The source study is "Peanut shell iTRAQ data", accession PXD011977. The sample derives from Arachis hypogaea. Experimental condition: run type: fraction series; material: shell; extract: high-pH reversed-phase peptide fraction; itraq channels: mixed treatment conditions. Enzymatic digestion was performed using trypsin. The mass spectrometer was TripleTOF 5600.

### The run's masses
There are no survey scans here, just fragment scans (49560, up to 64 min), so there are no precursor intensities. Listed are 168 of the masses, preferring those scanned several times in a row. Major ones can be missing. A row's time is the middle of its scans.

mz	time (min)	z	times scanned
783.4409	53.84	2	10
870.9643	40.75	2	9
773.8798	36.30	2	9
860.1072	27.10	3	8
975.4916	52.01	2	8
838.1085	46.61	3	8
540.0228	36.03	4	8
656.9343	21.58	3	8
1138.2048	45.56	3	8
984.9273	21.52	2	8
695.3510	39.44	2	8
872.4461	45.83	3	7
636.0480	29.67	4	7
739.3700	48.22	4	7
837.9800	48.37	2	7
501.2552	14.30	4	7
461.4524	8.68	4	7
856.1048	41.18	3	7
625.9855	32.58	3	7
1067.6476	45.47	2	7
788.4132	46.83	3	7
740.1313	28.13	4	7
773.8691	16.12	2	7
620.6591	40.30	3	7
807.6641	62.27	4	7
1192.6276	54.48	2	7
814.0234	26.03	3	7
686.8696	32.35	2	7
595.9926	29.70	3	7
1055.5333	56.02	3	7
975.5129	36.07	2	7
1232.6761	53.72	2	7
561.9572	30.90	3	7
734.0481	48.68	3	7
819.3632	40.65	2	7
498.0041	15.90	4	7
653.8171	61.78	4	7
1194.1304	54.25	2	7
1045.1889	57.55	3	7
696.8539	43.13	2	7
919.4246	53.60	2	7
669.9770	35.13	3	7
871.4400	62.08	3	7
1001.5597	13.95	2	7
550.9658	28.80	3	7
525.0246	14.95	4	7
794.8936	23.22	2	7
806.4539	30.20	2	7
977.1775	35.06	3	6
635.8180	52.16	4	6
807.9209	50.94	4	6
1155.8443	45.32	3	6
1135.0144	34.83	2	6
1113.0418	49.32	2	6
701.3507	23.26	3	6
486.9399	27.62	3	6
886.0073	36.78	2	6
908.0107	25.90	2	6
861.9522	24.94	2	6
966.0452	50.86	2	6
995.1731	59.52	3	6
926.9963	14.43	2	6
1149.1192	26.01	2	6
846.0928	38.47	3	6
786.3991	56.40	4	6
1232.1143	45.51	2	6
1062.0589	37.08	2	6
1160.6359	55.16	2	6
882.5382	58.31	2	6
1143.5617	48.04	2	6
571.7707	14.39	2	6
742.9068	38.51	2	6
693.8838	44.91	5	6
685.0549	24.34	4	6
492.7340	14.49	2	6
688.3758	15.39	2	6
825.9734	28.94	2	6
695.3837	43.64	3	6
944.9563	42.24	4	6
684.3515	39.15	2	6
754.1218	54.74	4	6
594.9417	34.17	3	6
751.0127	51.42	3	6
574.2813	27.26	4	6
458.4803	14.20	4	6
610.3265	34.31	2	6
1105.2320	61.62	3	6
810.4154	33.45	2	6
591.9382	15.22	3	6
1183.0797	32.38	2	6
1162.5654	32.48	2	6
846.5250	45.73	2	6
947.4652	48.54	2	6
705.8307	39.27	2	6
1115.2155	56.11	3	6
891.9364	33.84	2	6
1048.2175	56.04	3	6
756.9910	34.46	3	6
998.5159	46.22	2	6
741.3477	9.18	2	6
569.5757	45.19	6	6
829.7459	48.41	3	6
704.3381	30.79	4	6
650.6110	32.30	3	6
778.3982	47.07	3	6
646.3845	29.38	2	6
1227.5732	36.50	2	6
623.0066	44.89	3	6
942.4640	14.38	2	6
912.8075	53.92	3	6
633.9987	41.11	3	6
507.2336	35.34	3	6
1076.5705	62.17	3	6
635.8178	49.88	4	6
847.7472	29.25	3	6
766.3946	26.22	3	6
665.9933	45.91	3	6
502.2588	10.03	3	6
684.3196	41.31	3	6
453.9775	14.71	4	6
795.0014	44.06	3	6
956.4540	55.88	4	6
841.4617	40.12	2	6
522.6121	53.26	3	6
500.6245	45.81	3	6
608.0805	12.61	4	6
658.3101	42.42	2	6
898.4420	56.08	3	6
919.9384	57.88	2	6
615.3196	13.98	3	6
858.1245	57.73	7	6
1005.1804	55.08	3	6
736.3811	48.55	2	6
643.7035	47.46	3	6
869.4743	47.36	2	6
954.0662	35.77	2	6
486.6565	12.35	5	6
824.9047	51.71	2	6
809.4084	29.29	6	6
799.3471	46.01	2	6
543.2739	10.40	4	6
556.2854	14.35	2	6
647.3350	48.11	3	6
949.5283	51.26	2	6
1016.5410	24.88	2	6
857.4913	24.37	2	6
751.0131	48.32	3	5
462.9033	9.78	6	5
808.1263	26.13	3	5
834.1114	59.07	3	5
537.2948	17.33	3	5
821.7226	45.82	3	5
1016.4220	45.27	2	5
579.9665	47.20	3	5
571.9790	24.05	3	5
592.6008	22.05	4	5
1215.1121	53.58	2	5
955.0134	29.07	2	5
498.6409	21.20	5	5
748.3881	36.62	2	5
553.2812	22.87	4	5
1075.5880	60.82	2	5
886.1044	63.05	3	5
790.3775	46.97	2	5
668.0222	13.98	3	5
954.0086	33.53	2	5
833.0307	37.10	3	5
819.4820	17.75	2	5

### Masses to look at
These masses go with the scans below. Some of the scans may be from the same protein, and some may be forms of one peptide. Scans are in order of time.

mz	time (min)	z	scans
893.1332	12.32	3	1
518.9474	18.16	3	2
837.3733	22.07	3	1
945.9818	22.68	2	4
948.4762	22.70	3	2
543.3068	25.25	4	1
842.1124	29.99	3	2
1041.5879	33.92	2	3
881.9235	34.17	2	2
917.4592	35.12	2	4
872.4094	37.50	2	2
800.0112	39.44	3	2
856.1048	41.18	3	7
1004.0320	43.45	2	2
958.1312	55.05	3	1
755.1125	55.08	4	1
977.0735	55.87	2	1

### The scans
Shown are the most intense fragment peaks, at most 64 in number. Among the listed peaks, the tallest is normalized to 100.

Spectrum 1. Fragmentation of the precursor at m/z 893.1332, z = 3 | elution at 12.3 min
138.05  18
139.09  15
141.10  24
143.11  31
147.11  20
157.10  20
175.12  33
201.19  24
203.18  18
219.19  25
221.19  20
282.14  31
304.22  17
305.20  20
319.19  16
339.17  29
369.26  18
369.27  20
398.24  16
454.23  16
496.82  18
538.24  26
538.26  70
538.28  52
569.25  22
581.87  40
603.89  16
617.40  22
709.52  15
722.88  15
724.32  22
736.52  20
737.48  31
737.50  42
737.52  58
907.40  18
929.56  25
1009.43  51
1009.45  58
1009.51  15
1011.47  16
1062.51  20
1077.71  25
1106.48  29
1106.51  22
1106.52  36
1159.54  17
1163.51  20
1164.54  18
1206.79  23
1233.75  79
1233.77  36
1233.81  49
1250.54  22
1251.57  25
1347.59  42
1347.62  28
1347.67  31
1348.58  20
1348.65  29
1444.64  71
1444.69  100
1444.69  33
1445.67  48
Fragment matches: 175.12 is y1 +R, 538.26 is y4 +AYE, 724.32 is y6 +AD, 1009.45 is y9 +PST, 1106.51 is y10 +P, 1163.51 is y11 +G, 1250.54 is y12 +S, 1347.62 is y13 +P, 1444.69 is y14 +P, 737.52 is b1 +[iTRAQ8plex]-K[iTRAQ8plex], 369.26 is b1++, 496.82 is b4++ +PTG, 581.87 is b6++ +LG, 1233.77 is b7 +A, 617.40 is b7++, 709.52 is a1, 282.14 is internal PPS, 339.17 is internal PPSG, 454.23 is internal PPSTA, 569.25 is internal PPSTAD, 1445.67 is y14 isotope
Candidates, best first:
- [iTRAQ8plex]-K[iTRAQ8plex]PTGLGAPPSGPPSTADAYER	0.99
From: Coatomer subunit gamma (Ahy_A03g016545, A0A445E3K4)

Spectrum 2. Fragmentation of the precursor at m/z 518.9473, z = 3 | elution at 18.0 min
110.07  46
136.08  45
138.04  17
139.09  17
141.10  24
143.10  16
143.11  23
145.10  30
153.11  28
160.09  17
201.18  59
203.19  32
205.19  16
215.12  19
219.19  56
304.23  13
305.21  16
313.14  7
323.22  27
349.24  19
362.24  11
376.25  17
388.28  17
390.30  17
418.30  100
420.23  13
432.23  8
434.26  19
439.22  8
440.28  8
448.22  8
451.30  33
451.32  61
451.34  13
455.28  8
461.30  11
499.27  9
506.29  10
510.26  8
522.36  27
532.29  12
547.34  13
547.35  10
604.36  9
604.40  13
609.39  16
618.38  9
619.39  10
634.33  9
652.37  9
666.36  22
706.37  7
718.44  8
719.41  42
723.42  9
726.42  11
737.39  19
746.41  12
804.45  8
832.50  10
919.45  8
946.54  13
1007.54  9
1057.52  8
Fragment matches: 439.22 is y3 +TYR, 510.26 is y4 +A, 666.36 is y6 +GV, 737.39 is y7 +A, 1007.54 is y10 +AQA, 418.30 is b1 +[iTRAQ8plex]-L, 547.34 is b2 +E, 618.38 is b3 +A, 746.41 is b4 +Q, 919.45 is y9-NH3, 390.30 is a1, 718.44 is a4, 136.08 is immonium Y, 305.21 is intact tag, 619.39 is b3 isotope
Candidates, best first:
- [iTRAQ8plex]-LEAQAAGVATYR picked at isotope +1	0.98
From: GYF domain-containing protein (Ahy_B06g084684, A0A444YSH4)

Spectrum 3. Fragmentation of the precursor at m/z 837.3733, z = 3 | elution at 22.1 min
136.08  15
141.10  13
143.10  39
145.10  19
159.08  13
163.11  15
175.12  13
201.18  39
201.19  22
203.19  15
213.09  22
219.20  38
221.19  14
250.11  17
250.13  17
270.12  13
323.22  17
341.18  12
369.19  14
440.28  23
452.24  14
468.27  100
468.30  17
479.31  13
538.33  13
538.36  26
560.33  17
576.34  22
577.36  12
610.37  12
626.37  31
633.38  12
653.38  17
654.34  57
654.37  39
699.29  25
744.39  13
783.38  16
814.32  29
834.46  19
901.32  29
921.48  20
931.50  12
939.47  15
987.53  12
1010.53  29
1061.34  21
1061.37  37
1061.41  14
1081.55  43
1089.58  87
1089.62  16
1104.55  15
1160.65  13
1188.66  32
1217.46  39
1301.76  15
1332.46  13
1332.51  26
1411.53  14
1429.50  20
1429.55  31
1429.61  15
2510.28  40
Fragment matches: 175.12 is y1 +R, 452.24 is y3 +NY, 699.29 is y5 +SC[Carbamidomethyl], 814.32 is y6 +D, 901.32 is y7 +S, 1061.37 is y8 +C[Carbamidomethyl], 1217.46 is y10 +GV, 1332.51 is y11 +N[Deamidated], 1429.55 is y12 +P, 468.27 is b1 +[iTRAQ8plex]-Y, 654.37 is b2 +W, 939.47 is b5 +PTS, 1010.53 is b6 +A, 1081.55 is b7 +A, 1411.53 is y12-H2O, 834.46 is b4-H2O, 921.48 is b5-H2O, 440.28 is a1, 626.37 is a2, 136.08 is immonium Y
Candidates, best first:
- [iTRAQ8plex]-YWPTSAAPN[Deamidated]GVC[Carbamidomethyl]SDSC[Carbamidomethyl]NYR	0.80
- [iTRAQ8plex]-YWPTSAAPNGVC[Carbamidomethyl]SDSC[Carbamidomethyl]NYR picked at isotope +1	0.05
A deamidated peptide is hard to tell from a heavier isotope of the unmodified one.
From: Beta-galactosidase (Ahy_A08g039298, A0A445BVV8)

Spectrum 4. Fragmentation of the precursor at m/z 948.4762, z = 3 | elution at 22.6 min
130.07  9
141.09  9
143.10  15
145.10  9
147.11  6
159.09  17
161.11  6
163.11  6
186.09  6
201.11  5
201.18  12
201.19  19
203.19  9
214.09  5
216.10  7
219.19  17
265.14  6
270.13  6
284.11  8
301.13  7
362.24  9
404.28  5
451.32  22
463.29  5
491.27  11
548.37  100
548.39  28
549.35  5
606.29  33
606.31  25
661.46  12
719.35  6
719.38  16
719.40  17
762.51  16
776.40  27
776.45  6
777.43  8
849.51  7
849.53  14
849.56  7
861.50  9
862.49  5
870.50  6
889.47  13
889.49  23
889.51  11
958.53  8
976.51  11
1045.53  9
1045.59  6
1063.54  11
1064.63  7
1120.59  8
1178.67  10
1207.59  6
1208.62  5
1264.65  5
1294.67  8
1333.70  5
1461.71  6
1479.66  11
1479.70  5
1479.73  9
Fragment matches: 451.32 is y1 +K[iTRAQ8plex], 548.37 is y2 +P, 661.46 is y3 +L, 762.51 is y4 +T, 849.53 is y5 +S, 1064.63 is y7 +SQ, 1178.67 is y8 +N, 362.24 is b1 +[iTRAQ8plex]-G, 491.27 is b2 +E, 606.31 is b3 +D, 719.38 is b4 +L, 776.40 is b5 +G, 889.49 is b6 +L, 976.51 is b7 +S, 1063.54 is b8 +S, 1120.59 is b9 +G, 1207.59 is b10 +S, 1294.67 is b11 +S, 1479.73 is b13 +GQ, 958.53 is b7-H2O, 1045.53 is b8-H2O, 1333.70 is b12-H2O, 1461.71 is b13-H2O, 463.29 is a2, 861.50 is a6, 186.09 is internal GQ, 216.10 is internal SQ, 301.13 is internal WN
Candidates, best first:
- [iTRAQ8plex]-GEDLGLSSGSSGQWNSQSTLPK[iTRAQ8plex]	0.99
From: Beta-galactosidase (Ahy_A08g039298, A0A445BVV8)

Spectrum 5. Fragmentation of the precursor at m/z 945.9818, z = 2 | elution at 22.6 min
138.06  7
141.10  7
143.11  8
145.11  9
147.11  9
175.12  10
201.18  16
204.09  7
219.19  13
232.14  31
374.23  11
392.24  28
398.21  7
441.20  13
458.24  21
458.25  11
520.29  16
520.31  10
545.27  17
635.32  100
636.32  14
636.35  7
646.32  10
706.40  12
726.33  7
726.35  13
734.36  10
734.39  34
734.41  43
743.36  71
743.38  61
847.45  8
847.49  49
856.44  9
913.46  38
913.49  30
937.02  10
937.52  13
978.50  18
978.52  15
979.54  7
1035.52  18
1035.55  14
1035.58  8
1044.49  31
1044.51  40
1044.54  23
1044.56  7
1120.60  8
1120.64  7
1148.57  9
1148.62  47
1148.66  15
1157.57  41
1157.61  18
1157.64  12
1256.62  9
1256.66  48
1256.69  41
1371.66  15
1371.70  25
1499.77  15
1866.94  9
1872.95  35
Fragment matches: 175.12 is y1 +R, 232.14 is y2 +G, 458.24 is y4 +PE, 545.27 is y5 +S, 646.32 is y6 +T, 743.38 is y7 +P, 856.44 is y8 +L, 913.46 is y9 +G, 1044.51 is y10 +M, 1157.61 is y11 +I, 1256.66 is y12 +V, 1371.70 is y13 +D, 1499.77 is y14 +Q, 392.24 is b1 +[iTRAQ8plex]-S, 520.31 is b2 +Q, 635.32 is b3 +D, 734.39 is b4 +V, 847.49 is b5 +I, 978.52 is b6 +M, 1035.55 is b7 +G, 1148.62 is b8 +L, 441.20 is y4-NH3, 726.35 is y7-NH3, 706.40 is a4, 1120.64 is a8, 937.02 is precursor-H2O++, 937.52 is precursor-NH3++, 636.32 is b3 isotope
Candidates, best first:
- [iTRAQ8plex]-SQDVIMGLPTSPEGR	0.99
From: Aminopeptidase (Ahy_A07g033251, A0A445C8Y0)

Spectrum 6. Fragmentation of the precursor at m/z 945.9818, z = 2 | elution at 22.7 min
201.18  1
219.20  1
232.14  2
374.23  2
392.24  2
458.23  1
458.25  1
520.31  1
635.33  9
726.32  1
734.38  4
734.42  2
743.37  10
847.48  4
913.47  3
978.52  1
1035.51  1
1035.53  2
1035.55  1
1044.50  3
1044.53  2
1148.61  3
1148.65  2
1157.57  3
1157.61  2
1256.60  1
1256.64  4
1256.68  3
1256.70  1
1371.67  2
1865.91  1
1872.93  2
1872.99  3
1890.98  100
Same precursor as scan 5 and at about the same time. Shared peaks include that scan's y2, y4, y7, y9, y10, y11, y12 and y13.
Fragment matches: 232.14 is y2 +GR, 458.23 is y4 +PE, 743.37 is y7 +PTS, 913.47 is y9 +GL, 1044.50 is y10 +M, 1157.61 is y11 +I, 1256.68 is y12 +V, 1371.67 is y13 +D, 392.24 is b1 +[iTRAQ8plex]-S, 520.31 is b2 +Q, 635.33 is b3 +D, 734.38 is b4 +V, 847.48 is b5 +I, 978.52 is b6 +M, 1035.55 is b7 +G, 1148.61 is b8 +L, 726.32 is y7-NH3, 1890.98 is precursor
Candidates, best first:
- [iTRAQ8plex]-SQDVIMGLPTSPEGR	0.99
From: Aminopeptidase (Ahy_A07g033251, A0A445C8Y0)

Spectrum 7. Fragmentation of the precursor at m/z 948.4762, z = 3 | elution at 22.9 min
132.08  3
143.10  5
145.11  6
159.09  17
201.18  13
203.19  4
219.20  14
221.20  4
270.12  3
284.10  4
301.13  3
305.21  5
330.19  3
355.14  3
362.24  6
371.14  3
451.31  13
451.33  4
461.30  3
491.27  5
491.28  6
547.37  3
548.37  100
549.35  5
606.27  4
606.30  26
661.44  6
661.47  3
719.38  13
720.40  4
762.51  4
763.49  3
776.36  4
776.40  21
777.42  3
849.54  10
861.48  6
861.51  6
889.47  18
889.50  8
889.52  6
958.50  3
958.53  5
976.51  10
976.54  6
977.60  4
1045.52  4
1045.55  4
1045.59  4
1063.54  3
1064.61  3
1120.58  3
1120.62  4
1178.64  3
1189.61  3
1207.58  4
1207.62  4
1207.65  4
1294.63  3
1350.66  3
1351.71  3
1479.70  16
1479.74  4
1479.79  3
The same precursor as scan 4 and at about the same time. Recurring here: scan 4's b9, b13, y1, y2, y4, y5, y7 and y8.
Fragment matches: 451.31 is y1 +K[iTRAQ8plex], 548.37 is y2 +P, 661.44 is y3 +L, 762.51 is y4 +T, 849.54 is y5 +S, 977.60 is y6 +Q, 1064.61 is y7 +S, 1178.64 is y8 +N, 362.24 is b1 +[iTRAQ8plex]-G, 491.28 is b2 +E, 606.30 is b3 +D, 719.38 is b4 +L, 776.40 is b5 +G, 889.50 is b6 +L, 976.54 is b7 +S, 1063.54 is b8 +S, 1120.58 is b9 +G, 1207.62 is b10 +S, 1294.63 is b11 +S, 1351.71 is b12 +G, 1479.74 is b13 +Q, 958.50 is b7-H2O, 1045.55 is b8-H2O, 1189.61 is b10-H2O, 301.13 is internal WN, 159.09 is immonium W, 305.21 is intact tag, 777.42 is b5 isotope
Candidates, best first:
- [iTRAQ8plex]-GEDLGLSSGSSGQWNSQSTLPK[iTRAQ8plex]	0.99
From: Beta-galactosidase (Ahy_A08g039298, A0A445BVV8)

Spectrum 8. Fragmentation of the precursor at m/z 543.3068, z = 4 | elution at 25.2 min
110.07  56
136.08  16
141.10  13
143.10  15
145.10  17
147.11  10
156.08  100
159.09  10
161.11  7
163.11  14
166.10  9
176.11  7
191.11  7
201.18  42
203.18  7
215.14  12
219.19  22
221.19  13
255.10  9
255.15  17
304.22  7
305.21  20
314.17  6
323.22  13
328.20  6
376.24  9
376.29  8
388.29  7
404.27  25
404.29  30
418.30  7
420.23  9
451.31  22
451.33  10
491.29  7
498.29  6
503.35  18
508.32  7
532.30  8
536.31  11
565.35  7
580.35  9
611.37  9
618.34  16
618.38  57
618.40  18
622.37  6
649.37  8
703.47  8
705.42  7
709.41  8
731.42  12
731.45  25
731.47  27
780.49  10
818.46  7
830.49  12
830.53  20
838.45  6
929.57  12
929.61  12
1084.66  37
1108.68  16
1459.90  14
Fragment matches: 451.31 is y1 +K[iTRAQ8plex], 565.35 is y2 +N, 622.37 is y3 +G, 649.37 is b4, 305.21 is intact tag
Candidates, best first:
- [iTRAQ8plex]-SGSLLEEQSLLSGNK[iTRAQ8plex]	0.90
From: GYF domain-containing protein (Ahy_B06g084684, A0A444YSH4)

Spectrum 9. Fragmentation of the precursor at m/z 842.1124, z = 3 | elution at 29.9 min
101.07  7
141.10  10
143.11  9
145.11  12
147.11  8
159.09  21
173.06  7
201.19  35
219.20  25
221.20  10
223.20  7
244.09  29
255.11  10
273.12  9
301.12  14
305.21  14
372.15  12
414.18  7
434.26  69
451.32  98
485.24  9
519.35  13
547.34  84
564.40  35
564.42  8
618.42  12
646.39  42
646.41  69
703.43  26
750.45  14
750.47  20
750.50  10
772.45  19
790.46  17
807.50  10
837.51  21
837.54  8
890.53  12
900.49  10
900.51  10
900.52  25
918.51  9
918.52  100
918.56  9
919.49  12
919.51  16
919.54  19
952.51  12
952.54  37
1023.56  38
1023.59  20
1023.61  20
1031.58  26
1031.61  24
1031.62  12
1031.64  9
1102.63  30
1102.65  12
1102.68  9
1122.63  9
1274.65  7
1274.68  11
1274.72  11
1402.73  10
Fragment matches: 451.32 is y1 +K[iTRAQ8plex], 564.40 is y2 +I, 750.47 is y3 +W, 837.51 is y4 +S, 952.54 is y5 +N[Deamidated], 1023.59 is y6 +A, 1122.63 is y7 +V, 434.26 is b1 +[iTRAQ8plex]-E, 547.34 is b2 +L, 646.41 is b3 +V, 703.43 is b4 +G, 790.46 is b5 +S, 918.52 is b6 +Q, 1031.61 is b7 +I, 1102.65 is b8 +A, 1274.68 is b10 +GD, 1402.73 is b11 +Q, 772.45 is b5-H2O, 900.51 is b6-H2O, 519.35 is a2, 618.42 is a3, 890.53 is a6, 173.06 is internal GD, 244.09 is internal DQ, 255.11 is internal GSQ-H2O, 273.12 is internal GSQ, 301.12 is internal GDQ, 372.15 is internal AGDQ, 101.07 is immonium Q, 159.09 is immonium W, 305.21 is intact tag, 919.51 is b6 isotope
Candidates, best first:
- [iTRAQ8plex]-ELVGSQIAGDQVAN[Deamidated]SWIK[iTRAQ8plex]	0.99
From: Aminopeptidase (Ahy_A07g033251, A0A445C8Y0)

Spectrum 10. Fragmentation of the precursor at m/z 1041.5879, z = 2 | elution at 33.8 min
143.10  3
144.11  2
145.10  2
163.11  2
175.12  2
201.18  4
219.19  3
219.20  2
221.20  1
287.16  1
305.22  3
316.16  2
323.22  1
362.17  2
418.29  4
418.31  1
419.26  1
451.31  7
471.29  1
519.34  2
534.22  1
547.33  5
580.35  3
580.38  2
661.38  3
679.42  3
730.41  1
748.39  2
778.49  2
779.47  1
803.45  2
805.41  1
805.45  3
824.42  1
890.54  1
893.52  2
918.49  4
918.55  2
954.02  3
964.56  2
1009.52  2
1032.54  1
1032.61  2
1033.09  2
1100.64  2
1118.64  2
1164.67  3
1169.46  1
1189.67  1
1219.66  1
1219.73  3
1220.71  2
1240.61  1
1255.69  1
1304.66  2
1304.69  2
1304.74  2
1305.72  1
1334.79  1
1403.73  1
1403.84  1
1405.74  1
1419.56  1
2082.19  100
Fragment matches: 451.31 is y1 +K[iTRAQ8plex], 580.35 is y2 +E, 679.42 is y3 +V, 778.49 is y4 +V, 893.52 is y5 +D, 964.56 is y6 +A, 1164.67 is y8 +SL, 1334.79 is y10 +GI, 418.29 is b1 +[iTRAQ8plex]-L, 547.33 is b2 +E, 661.38 is b3 +N, 748.39 is b4 +S, 805.45 is b5 +G, 918.55 is b6 +I, 1118.64 is b8 +SL, 1189.67 is b9 +A, 1304.69 is b10 +D, 1403.73 is b11 +V, 1403.84 is y11-H2O, 824.42 is y13-NH3++, 730.41 is b4-H2O, 1100.64 is b8-H2O, 519.34 is a2, 1032.61 is precursor-H2O++, 1033.09 is precursor-NH3++, 2082.19 is precursor, 1305.72 is b10 isotope
Candidates, best first:
- [iTRAQ8plex]-LENSGISLADVVEK[iTRAQ8plex]	0.99
From: Glutaredoxin (Q1PCR8)

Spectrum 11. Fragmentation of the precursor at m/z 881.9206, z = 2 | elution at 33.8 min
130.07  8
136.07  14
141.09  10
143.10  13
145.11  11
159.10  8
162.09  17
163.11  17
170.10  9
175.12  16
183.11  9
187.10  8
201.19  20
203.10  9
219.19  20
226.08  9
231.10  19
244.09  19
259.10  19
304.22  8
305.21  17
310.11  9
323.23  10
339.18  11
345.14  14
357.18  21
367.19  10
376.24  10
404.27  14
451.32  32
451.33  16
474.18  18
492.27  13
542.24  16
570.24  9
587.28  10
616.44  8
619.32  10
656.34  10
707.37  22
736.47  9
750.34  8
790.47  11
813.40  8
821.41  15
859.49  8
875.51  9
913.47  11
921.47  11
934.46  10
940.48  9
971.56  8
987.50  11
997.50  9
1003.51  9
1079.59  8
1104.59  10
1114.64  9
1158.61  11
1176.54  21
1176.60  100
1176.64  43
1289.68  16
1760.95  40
Fragment matches: 175.12 is y1 +R, 707.37 is y7, 921.47 is y9 +VD, 1079.59 is y11 +SA, 1176.60 is y12 +P, 1289.68 is y13 +L, 231.10 is b2 +TE, 345.14 is b3 +N, 474.18 is b4 +E, 587.28 is b5 +L, 619.32 is y6-NH3, 1158.61 is y12-H2O, 570.24 is b5-NH3, 203.10 is a2, 357.18 is internal NEL
Candidates, best first:
- TENELPSAVDALGGFSR	0.99
From: phosphoribosylaminoimidazole carboxylase (Ahy_B09g097121, A0A444XNG7)

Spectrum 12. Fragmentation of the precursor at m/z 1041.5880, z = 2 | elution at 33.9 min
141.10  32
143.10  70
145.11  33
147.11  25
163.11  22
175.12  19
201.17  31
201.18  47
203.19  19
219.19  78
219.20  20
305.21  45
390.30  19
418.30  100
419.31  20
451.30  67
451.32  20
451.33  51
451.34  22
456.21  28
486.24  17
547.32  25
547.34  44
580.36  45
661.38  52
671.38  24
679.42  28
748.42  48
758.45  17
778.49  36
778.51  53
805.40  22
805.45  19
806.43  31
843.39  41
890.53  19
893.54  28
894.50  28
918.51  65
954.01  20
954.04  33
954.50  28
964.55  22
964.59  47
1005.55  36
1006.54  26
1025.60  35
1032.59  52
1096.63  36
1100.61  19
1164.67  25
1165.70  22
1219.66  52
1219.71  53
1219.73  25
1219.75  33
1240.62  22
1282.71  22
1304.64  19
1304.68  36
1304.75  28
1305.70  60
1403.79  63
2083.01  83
The same precursor as scan 10 and at about the same time. Shared peaks include scan 10's b5, b10, y1, y2, y3, y4, y6 and y8.
Fragment matches: 451.32 is y1 +K[iTRAQ8plex], 580.36 is y2 +E, 679.42 is y3 +V, 778.49 is y4 +V, 893.54 is y5 +D, 964.55 is y6 +A, 1164.67 is y8 +SL, 418.30 is b1 +[iTRAQ8plex]-L, 547.34 is b2 +E, 661.38 is b3 +N, 748.42 is b4 +S, 805.45 is b5 +G, 918.51 is b6 +I, 1005.55 is b7 +S, 1304.68 is b10 +LAD, 1403.79 is b11 +V, 1100.61 is b8-H2O, 390.30 is a1, 890.53 is a6, 1032.59 is precursor-H2O++, 305.21 is intact tag
Candidates, best first:
- [iTRAQ8plex]-LENSGISLADVVEK[iTRAQ8plex]	0.99
From: Glutaredoxin (Q1PCR8)

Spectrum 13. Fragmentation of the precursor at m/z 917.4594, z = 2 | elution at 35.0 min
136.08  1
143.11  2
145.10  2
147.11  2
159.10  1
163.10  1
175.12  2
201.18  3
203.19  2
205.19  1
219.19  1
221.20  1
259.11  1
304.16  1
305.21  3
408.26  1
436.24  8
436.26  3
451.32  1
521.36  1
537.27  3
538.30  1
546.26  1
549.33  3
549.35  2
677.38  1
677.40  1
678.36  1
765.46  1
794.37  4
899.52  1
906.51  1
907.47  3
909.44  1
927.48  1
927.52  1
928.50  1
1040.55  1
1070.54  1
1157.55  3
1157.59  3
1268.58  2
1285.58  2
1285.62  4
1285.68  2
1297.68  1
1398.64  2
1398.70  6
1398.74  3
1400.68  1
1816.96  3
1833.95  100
Fragment matches: 175.12 is y1 +R, 537.27 is y4 +SFQ, 794.37 is y7 +GAE, 907.47 is y8 +L, 1070.54 is y9 +Y, 1157.55 is y10 +S, 1285.62 is y11 +Q, 1398.70 is y12 +L, 436.24 is b1 +[iTRAQ8plex]-M, 549.33 is b2 +L, 677.40 is b3 +Q, 927.48 is b5 +SY, 1040.55 is b6 +L, 1297.68 is b9 +GAE, 1268.58 is y11-NH3, 909.44 is b5-H2O, 408.26 is a1, 521.36 is a2, 1833.95 is precursor, 136.08 is immonium Y, 305.21 is intact tag, 928.50 is b5 isotope
Candidates, best first:
- [iTRAQ8plex]-MLQSYLGAESFQR	0.99
From: Aminopeptidase (Ahy_A07g033251, A0A445C8Y0)

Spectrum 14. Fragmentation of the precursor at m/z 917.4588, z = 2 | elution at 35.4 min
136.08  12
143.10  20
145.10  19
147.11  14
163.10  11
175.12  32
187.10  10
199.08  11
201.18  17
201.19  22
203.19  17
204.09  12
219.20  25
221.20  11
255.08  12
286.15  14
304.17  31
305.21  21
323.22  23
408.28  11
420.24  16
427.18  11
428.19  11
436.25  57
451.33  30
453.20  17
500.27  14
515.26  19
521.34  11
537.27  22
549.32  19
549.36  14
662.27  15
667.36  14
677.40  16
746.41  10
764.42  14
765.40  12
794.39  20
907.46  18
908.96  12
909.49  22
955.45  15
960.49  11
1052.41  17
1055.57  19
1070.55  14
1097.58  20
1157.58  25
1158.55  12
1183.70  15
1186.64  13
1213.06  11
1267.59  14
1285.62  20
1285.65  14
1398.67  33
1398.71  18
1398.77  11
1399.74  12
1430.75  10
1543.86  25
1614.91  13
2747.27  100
The same precursor as scan 13 and at about the same time. Recurring here: that scan's b3, y1, y4, y7, y8, y9, y11 and y12.
Fragment matches: 175.12 is y1 +R, 537.27 is y4 +SFQ, 794.39 is y7 +GAE, 907.46 is y8 +L, 1070.55 is y9 +Y, 1157.58 is y10 +S, 1285.62 is y11 +Q, 1398.71 is y12 +L, 436.25 is b1 +[iTRAQ8plex]-M, 549.32 is b2 +L, 677.40 is b3 +Q, 764.42 is b4 +S, 1097.58 is b7 +YLG, 286.15 is y2-NH3, 1267.59 is y11-H2O, 746.41 is b4-H2O, 909.49 is b5-H2O, 521.34 is a2, 908.96 is precursor-NH3++, 136.08 is immonium Y, 305.21 is intact tag, 1399.74 is y12 isotope
Candidates, best first:
- [iTRAQ8plex]-MLQSYLGAESFQR	0.99
From: Aminopeptidase (Ahy_A07g033251, A0A445C8Y0)

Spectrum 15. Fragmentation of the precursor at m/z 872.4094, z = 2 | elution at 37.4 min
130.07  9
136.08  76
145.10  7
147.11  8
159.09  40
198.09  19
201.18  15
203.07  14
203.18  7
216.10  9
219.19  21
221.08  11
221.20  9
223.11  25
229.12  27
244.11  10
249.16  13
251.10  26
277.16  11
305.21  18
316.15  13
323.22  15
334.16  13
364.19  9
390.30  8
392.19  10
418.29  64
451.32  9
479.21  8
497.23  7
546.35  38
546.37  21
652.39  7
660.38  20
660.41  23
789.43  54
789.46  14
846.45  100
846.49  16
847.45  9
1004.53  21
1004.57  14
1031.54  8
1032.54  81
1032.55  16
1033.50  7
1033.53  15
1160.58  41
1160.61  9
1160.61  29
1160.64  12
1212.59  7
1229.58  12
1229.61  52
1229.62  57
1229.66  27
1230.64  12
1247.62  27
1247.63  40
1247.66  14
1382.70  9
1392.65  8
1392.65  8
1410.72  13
Fragment matches: 221.08 is y2 +DS, 334.16 is y3 +L, 497.23 is y4 +Y, 418.29 is b1 +[iTRAQ8plex]-L, 546.35 is b2 +Q, 660.41 is b3 +N, 789.43 is b4 +E, 846.45 is b5 +G, 1032.54 is b6 +W, 1160.61 is b7 +Q, 1247.63 is b8 +S, 1410.72 is b9 +Y, 203.07 is y2-H2O, 316.15 is y3-H2O, 479.21 is y4-H2O, 1229.62 is b8-H2O, 1230.64 is b8-NH3, 1392.65 is b9-H2O, 390.30 is a1, 1382.70 is a9, 198.09 is internal QS-H2O, 216.10 is internal QS, 223.11 is internal SY-CO, 229.12 is internal LD, 244.11 is internal GW, 249.16 is internal YL-CO, 251.10 is internal SY, 277.16 is internal YL, 364.19 is internal SYL, 392.19 is internal YLD, 136.08 is immonium Y, 159.09 is immonium W, 305.21 is intact tag, 847.45 is b5 isotope, 1033.53 is b6 isotope
Candidates, best first:
- [iTRAQ8plex]-LQNEGWQSYLDS	0.99
From: phosphoribosylaminoimidazole carboxylase (Ahy_B09g097121, A0A444XNG7)

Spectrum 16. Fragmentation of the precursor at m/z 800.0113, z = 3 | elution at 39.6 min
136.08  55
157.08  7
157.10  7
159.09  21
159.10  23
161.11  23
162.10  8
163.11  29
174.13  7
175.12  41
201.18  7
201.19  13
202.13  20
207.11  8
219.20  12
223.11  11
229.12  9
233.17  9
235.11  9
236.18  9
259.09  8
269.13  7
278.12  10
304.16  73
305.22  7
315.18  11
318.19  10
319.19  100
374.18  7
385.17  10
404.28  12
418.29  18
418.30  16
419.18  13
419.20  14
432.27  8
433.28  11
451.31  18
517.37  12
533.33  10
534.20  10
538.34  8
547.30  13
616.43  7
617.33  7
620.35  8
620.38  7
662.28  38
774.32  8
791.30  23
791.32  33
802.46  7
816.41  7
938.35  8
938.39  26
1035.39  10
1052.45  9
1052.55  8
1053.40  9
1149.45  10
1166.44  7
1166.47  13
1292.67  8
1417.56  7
Fragment matches: no ion series assigned
Candidates, best first: not identified

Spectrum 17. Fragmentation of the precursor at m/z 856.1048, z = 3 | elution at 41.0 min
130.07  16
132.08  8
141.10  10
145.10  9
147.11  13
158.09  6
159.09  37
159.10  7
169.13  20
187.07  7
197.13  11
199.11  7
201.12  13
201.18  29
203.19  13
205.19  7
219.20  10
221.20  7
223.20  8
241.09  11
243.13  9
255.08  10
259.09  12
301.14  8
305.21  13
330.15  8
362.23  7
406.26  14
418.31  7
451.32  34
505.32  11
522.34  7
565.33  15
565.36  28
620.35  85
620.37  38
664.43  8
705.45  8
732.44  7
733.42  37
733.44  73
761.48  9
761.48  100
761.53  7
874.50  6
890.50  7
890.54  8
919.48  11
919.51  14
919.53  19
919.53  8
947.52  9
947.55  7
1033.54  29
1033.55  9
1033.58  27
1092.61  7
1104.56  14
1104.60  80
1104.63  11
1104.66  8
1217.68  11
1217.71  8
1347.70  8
Fragment matches: 451.32 is y1 +K[iTRAQ8plex], 565.36 is y2 +N, 664.43 is y3 +V, 761.48 is y4 +P, 890.54 is y5 +E, 947.55 is y6 +G, 406.26 is b1 +[iTRAQ8plex]-T, 505.32 is b2 +V, 620.35 is b3 +D, 733.44 is b4 +L, 919.51 is b5 +W, 1033.58 is b6 +N, 1104.60 is b7 +A, 1217.68 is b8 +L, 705.45 is a4, 169.13 is internal PV-CO, 187.07 is internal EG, 197.13 is internal PV, 241.09 is internal EE-H2O, 243.13 is internal LE, 259.09 is internal EE, 159.09 is immonium W, 305.21 is intact tag
Candidates, best first:
- [iTRAQ8plex]-TVDLWNALEEGSGEPVNK[iTRAQ8plex]	0.99
From: Aminopeptidase (Ahy_A07g033251, A0A445C8Y0)

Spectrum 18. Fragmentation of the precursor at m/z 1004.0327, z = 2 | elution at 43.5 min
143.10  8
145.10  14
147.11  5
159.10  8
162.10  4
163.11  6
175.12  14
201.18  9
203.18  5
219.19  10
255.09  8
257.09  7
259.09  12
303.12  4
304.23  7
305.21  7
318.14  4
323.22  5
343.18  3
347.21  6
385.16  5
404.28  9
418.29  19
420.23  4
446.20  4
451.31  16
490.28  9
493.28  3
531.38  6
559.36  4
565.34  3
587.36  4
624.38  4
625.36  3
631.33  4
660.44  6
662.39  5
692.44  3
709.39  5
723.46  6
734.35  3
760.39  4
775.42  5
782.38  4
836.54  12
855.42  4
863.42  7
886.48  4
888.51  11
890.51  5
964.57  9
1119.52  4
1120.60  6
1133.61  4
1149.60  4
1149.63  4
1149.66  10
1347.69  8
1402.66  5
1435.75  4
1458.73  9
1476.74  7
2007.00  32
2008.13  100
Fragment matches: 175.12 is y1 +R, 559.36 is y5, 775.42 is y7 +SE, 888.51 is y8 +L, 1347.69 is y12, 1476.74 is y13 +E, 418.29 is b1 +[iTRAQ8plex]-L, 531.38 is b2 +L, 660.44 is b3 +E, 493.28 is y9-H2O++, 1458.73 is y13-H2O, 305.21 is intact tag
Candidates, best first:
- [iTRAQ8plex]-LLESQEDLSELSALR	0.99
From: starch synthase (Ahy_B03g062135, A0A444ZTE8)

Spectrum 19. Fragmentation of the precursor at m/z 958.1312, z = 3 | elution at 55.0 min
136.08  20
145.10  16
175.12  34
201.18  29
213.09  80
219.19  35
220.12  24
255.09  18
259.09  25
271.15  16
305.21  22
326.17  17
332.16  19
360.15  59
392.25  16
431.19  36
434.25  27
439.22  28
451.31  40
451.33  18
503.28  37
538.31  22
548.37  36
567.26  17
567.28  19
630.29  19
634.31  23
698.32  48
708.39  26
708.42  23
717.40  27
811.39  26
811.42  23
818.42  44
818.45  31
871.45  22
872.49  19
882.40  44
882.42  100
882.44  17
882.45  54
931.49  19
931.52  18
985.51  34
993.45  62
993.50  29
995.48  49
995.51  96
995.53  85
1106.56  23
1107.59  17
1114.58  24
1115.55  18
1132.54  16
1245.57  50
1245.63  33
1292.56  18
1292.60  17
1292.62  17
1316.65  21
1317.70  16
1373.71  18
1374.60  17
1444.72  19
Fragment matches: 175.12 is y1 +R, 439.22 is y3 +TY, 220.12 is y3++, 538.31 is y4 +V, 708.39 is y6 +GL, 871.45 is y7 +Y, 985.51 is y8 +N, 1114.58 is y9 +E, 1245.57 is y10 +M, 1316.65 is y11 +A, 1444.72 is y13 +AG, 567.28 is b2 +[iTRAQ8plex]-M[Oxidation]D, 698.32 is b3 +M, 811.39 is b4 +I, 882.44 is b5 +A, 995.51 is b6 +I, 503.28 is b2-CH4SO, 818.45 is b5-CH4SO, 931.52 is b6-CH4SO, 271.15 is internal AAGA, 326.17 is internal IPD, 360.15 is internal DMI, 431.19 is internal DMIA, 136.08 is immonium Y, 305.21 is intact tag
Candidates, best first:
- [iTRAQ8plex]-M[Oxidation]DMIAIPDFAAGAMENYGLVTYR picked at isotope +3	0.90
- [iTRAQ8plex]-MDM[Oxidation]IAIPDFAAGAMENYGLVTYR picked at isotope +3	0.05
The site of the modification is ambiguous.
From: Aminopeptidase (Ahy_A07g033251, A0A445C8Y0)

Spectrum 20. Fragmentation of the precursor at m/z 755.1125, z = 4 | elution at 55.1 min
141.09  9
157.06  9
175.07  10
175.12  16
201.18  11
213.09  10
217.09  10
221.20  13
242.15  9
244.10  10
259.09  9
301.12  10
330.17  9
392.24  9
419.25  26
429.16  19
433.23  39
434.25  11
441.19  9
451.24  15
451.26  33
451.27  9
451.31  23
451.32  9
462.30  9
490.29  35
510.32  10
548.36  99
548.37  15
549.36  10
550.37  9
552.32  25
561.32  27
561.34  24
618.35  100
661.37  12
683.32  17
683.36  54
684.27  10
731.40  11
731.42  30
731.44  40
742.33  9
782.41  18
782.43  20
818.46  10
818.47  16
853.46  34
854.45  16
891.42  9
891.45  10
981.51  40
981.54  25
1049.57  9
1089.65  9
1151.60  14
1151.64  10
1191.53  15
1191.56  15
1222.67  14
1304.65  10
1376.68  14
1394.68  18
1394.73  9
Fragment matches: 175.12 is y1 +R, 451.27 is y3 +YL, 552.32 is y4 +T, 683.36 is y5 +M, 782.43 is y6 +V, 853.46 is y7 +A, 981.51 is y8 +Q, 1151.64 is y10 +GL, 1222.67 is y11 +A, 1394.73 is y13 +GD, 419.25 is b1 +[iTRAQ8plex]-N, 490.29 is b2 +A, 561.34 is b3 +A, 618.35 is b4 +G, 731.44 is b5 +I, 818.47 is b6 +S, 1049.57 is b9 +SGS, 434.25 is y3-NH3, 1376.68 is y13-H2O, 1191.56 is y24-H2O++, 462.30 is a2, 157.06 is internal SS-H2O, 175.07 is internal SS, 217.09 is internal DT, 242.15 is internal LQ, 244.10 is internal GDA, 301.12 is internal GDAG, 330.17 is internal DTI, 854.45 is y7 isotope
Candidates, best first:
- [iTRAQ8plex]-NAAGISSGSSSADTIGDAGLQAVMTYLR	0.99
From: Uncharacterized protein (Ahy_A06g028755, A0A445CRR2)

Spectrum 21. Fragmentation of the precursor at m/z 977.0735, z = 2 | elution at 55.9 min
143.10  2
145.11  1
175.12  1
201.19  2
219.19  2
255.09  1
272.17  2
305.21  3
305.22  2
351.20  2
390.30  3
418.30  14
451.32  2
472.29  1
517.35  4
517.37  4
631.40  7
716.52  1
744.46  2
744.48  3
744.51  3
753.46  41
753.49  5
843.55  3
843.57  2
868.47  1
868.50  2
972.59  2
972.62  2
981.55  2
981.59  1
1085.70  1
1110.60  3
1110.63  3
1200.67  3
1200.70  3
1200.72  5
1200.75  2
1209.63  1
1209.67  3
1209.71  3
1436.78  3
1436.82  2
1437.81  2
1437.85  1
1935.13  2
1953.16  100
Fragment matches: 175.12 is y1 +R, 272.17 is y2 +P, 472.29 is y4 +SL, 753.46 is y7 +PLA, 868.50 is y8 +D, 981.59 is y9 +I, 1110.63 is y10 +E, 1209.67 is y11 +V, 1436.82 is y13 +NL, 418.30 is b1 +[iTRAQ8plex]-I, 517.37 is b2 +V, 631.40 is b3 +N, 744.48 is b4 +L, 843.55 is b5 +V, 972.62 is b6 +E, 1085.70 is b7 +I, 1200.72 is b8 +D, 390.30 is a1, 305.21 is intact tag, 1437.81 is y13 isotope, 1437.85 is y13 isotope
Candidates, best first:
- [iTRAQ8plex]-IVNLVEIDPLASLPR	0.99
From: U2A'/phosphoprotein 32 family A C-terminal domain-containing protein (Ahy_A04g019610, A0A445DG83)

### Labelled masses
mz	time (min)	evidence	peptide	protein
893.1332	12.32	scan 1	[iTRAQ8plex]-K[iTRAQ8plex]PTGLGAPPSGPPSTADAYER	Coatomer subunit gamma (A0A445E3K4)
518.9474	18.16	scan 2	[iTRAQ8plex]-LEAQAAGVATYR picked at isotope +1	GYF domain-containing protein (A0A444YSH4)
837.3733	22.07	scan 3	[iTRAQ8plex]-YWPTSAAPN[Deamidated]GVC[Carbamidomethyl]SDSC[Carbamidomethyl]NYR (uncertain)	Beta-galactosidase (A0A445BVV8)
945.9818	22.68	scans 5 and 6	[iTRAQ8plex]-SQDVIMGLPTSPEGR	Aminopeptidase (A0A445C8Y0)
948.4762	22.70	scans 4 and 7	[iTRAQ8plex]-GEDLGLSSGSSGQWNSQSTLPK[iTRAQ8plex]	Beta-galactosidase (A0A445BVV8)
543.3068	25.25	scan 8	[iTRAQ8plex]-SGSLLEEQSLLSGNK[iTRAQ8plex]	GYF domain-containing protein (A0A444YSH4)
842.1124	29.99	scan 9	[iTRAQ8plex]-ELVGSQIAGDQVAN[Deamidated]SWIK[iTRAQ8plex]	Aminopeptidase (A0A445C8Y0)
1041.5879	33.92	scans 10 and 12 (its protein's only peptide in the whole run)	[iTRAQ8plex]-LENSGISLADVVEK[iTRAQ8plex]	Glutaredoxin (Q1PCR8) (rests on one peptide)
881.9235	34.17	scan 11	TENELPSAVDALGGFSR	phosphoribosylaminoimidazole carboxylase (A0A444XNG7)
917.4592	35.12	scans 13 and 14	[iTRAQ8plex]-MLQSYLGAESFQR	Aminopeptidase (A0A445C8Y0)
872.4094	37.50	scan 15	[iTRAQ8plex]-LQNEGWQSYLDS	phosphoribosylaminoimidazole carboxylase (A0A444XNG7)
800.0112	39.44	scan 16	unassigned	-
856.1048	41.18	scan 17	[iTRAQ8plex]-TVDLWNALEEGSGEPVNK[iTRAQ8plex]	Aminopeptidase (A0A445C8Y0)
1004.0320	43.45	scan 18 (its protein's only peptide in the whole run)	[iTRAQ8plex]-LLESQEDLSELSALR	starch synthase (A0A444ZTE8) (rests on one peptide)
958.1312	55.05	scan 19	[iTRAQ8plex]-M[Oxidation]DMIAIPDFAAGAMENYGLVTYR picked at isotope +3 (site uncertain)	Aminopeptidase (A0A445C8Y0)
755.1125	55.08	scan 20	[iTRAQ8plex]-NAAGISSGSSSADTIGDAGLQAVMTYLR	Uncharacterized protein (A0A445CRR2)
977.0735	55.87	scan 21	[iTRAQ8plex]-IVNLVEIDPLASLPR	U2A'/phosphoprotein 32 family A C-terminal domain-containing protein (A0A445DG83)

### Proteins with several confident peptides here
- Scans 2 and 8: 2 peptides of GYF domain-containing protein (Ahy_B06g084684, A0A444YSH4). These scans cover residues 220-231 and 1325-1339 of its 1600 residues.
- Scans 3, 4 and 7: 2 peptides of Beta-galactosidase (Ahy_A08g039298, A0A445BVV8). These scans cover residues 618-639 and 681-699 of its 865 residues.
- Scans 5, 6, 9, 13, 14, 17 and 19: 5 peptides of Aminopeptidase (Ahy_A07g033251, A0A445C8Y0). These scans cover residues 285-307, 426-438, 454-471, 542-559 and 792-806 of its 902 residues.
- Scans 11 and 15: 2 peptides of phosphoribosylaminoimidazole carboxylase (Ahy_B09g097121, A0A444XNG7). These scans cover residues 242-258 and 629-640 of its 640 residues.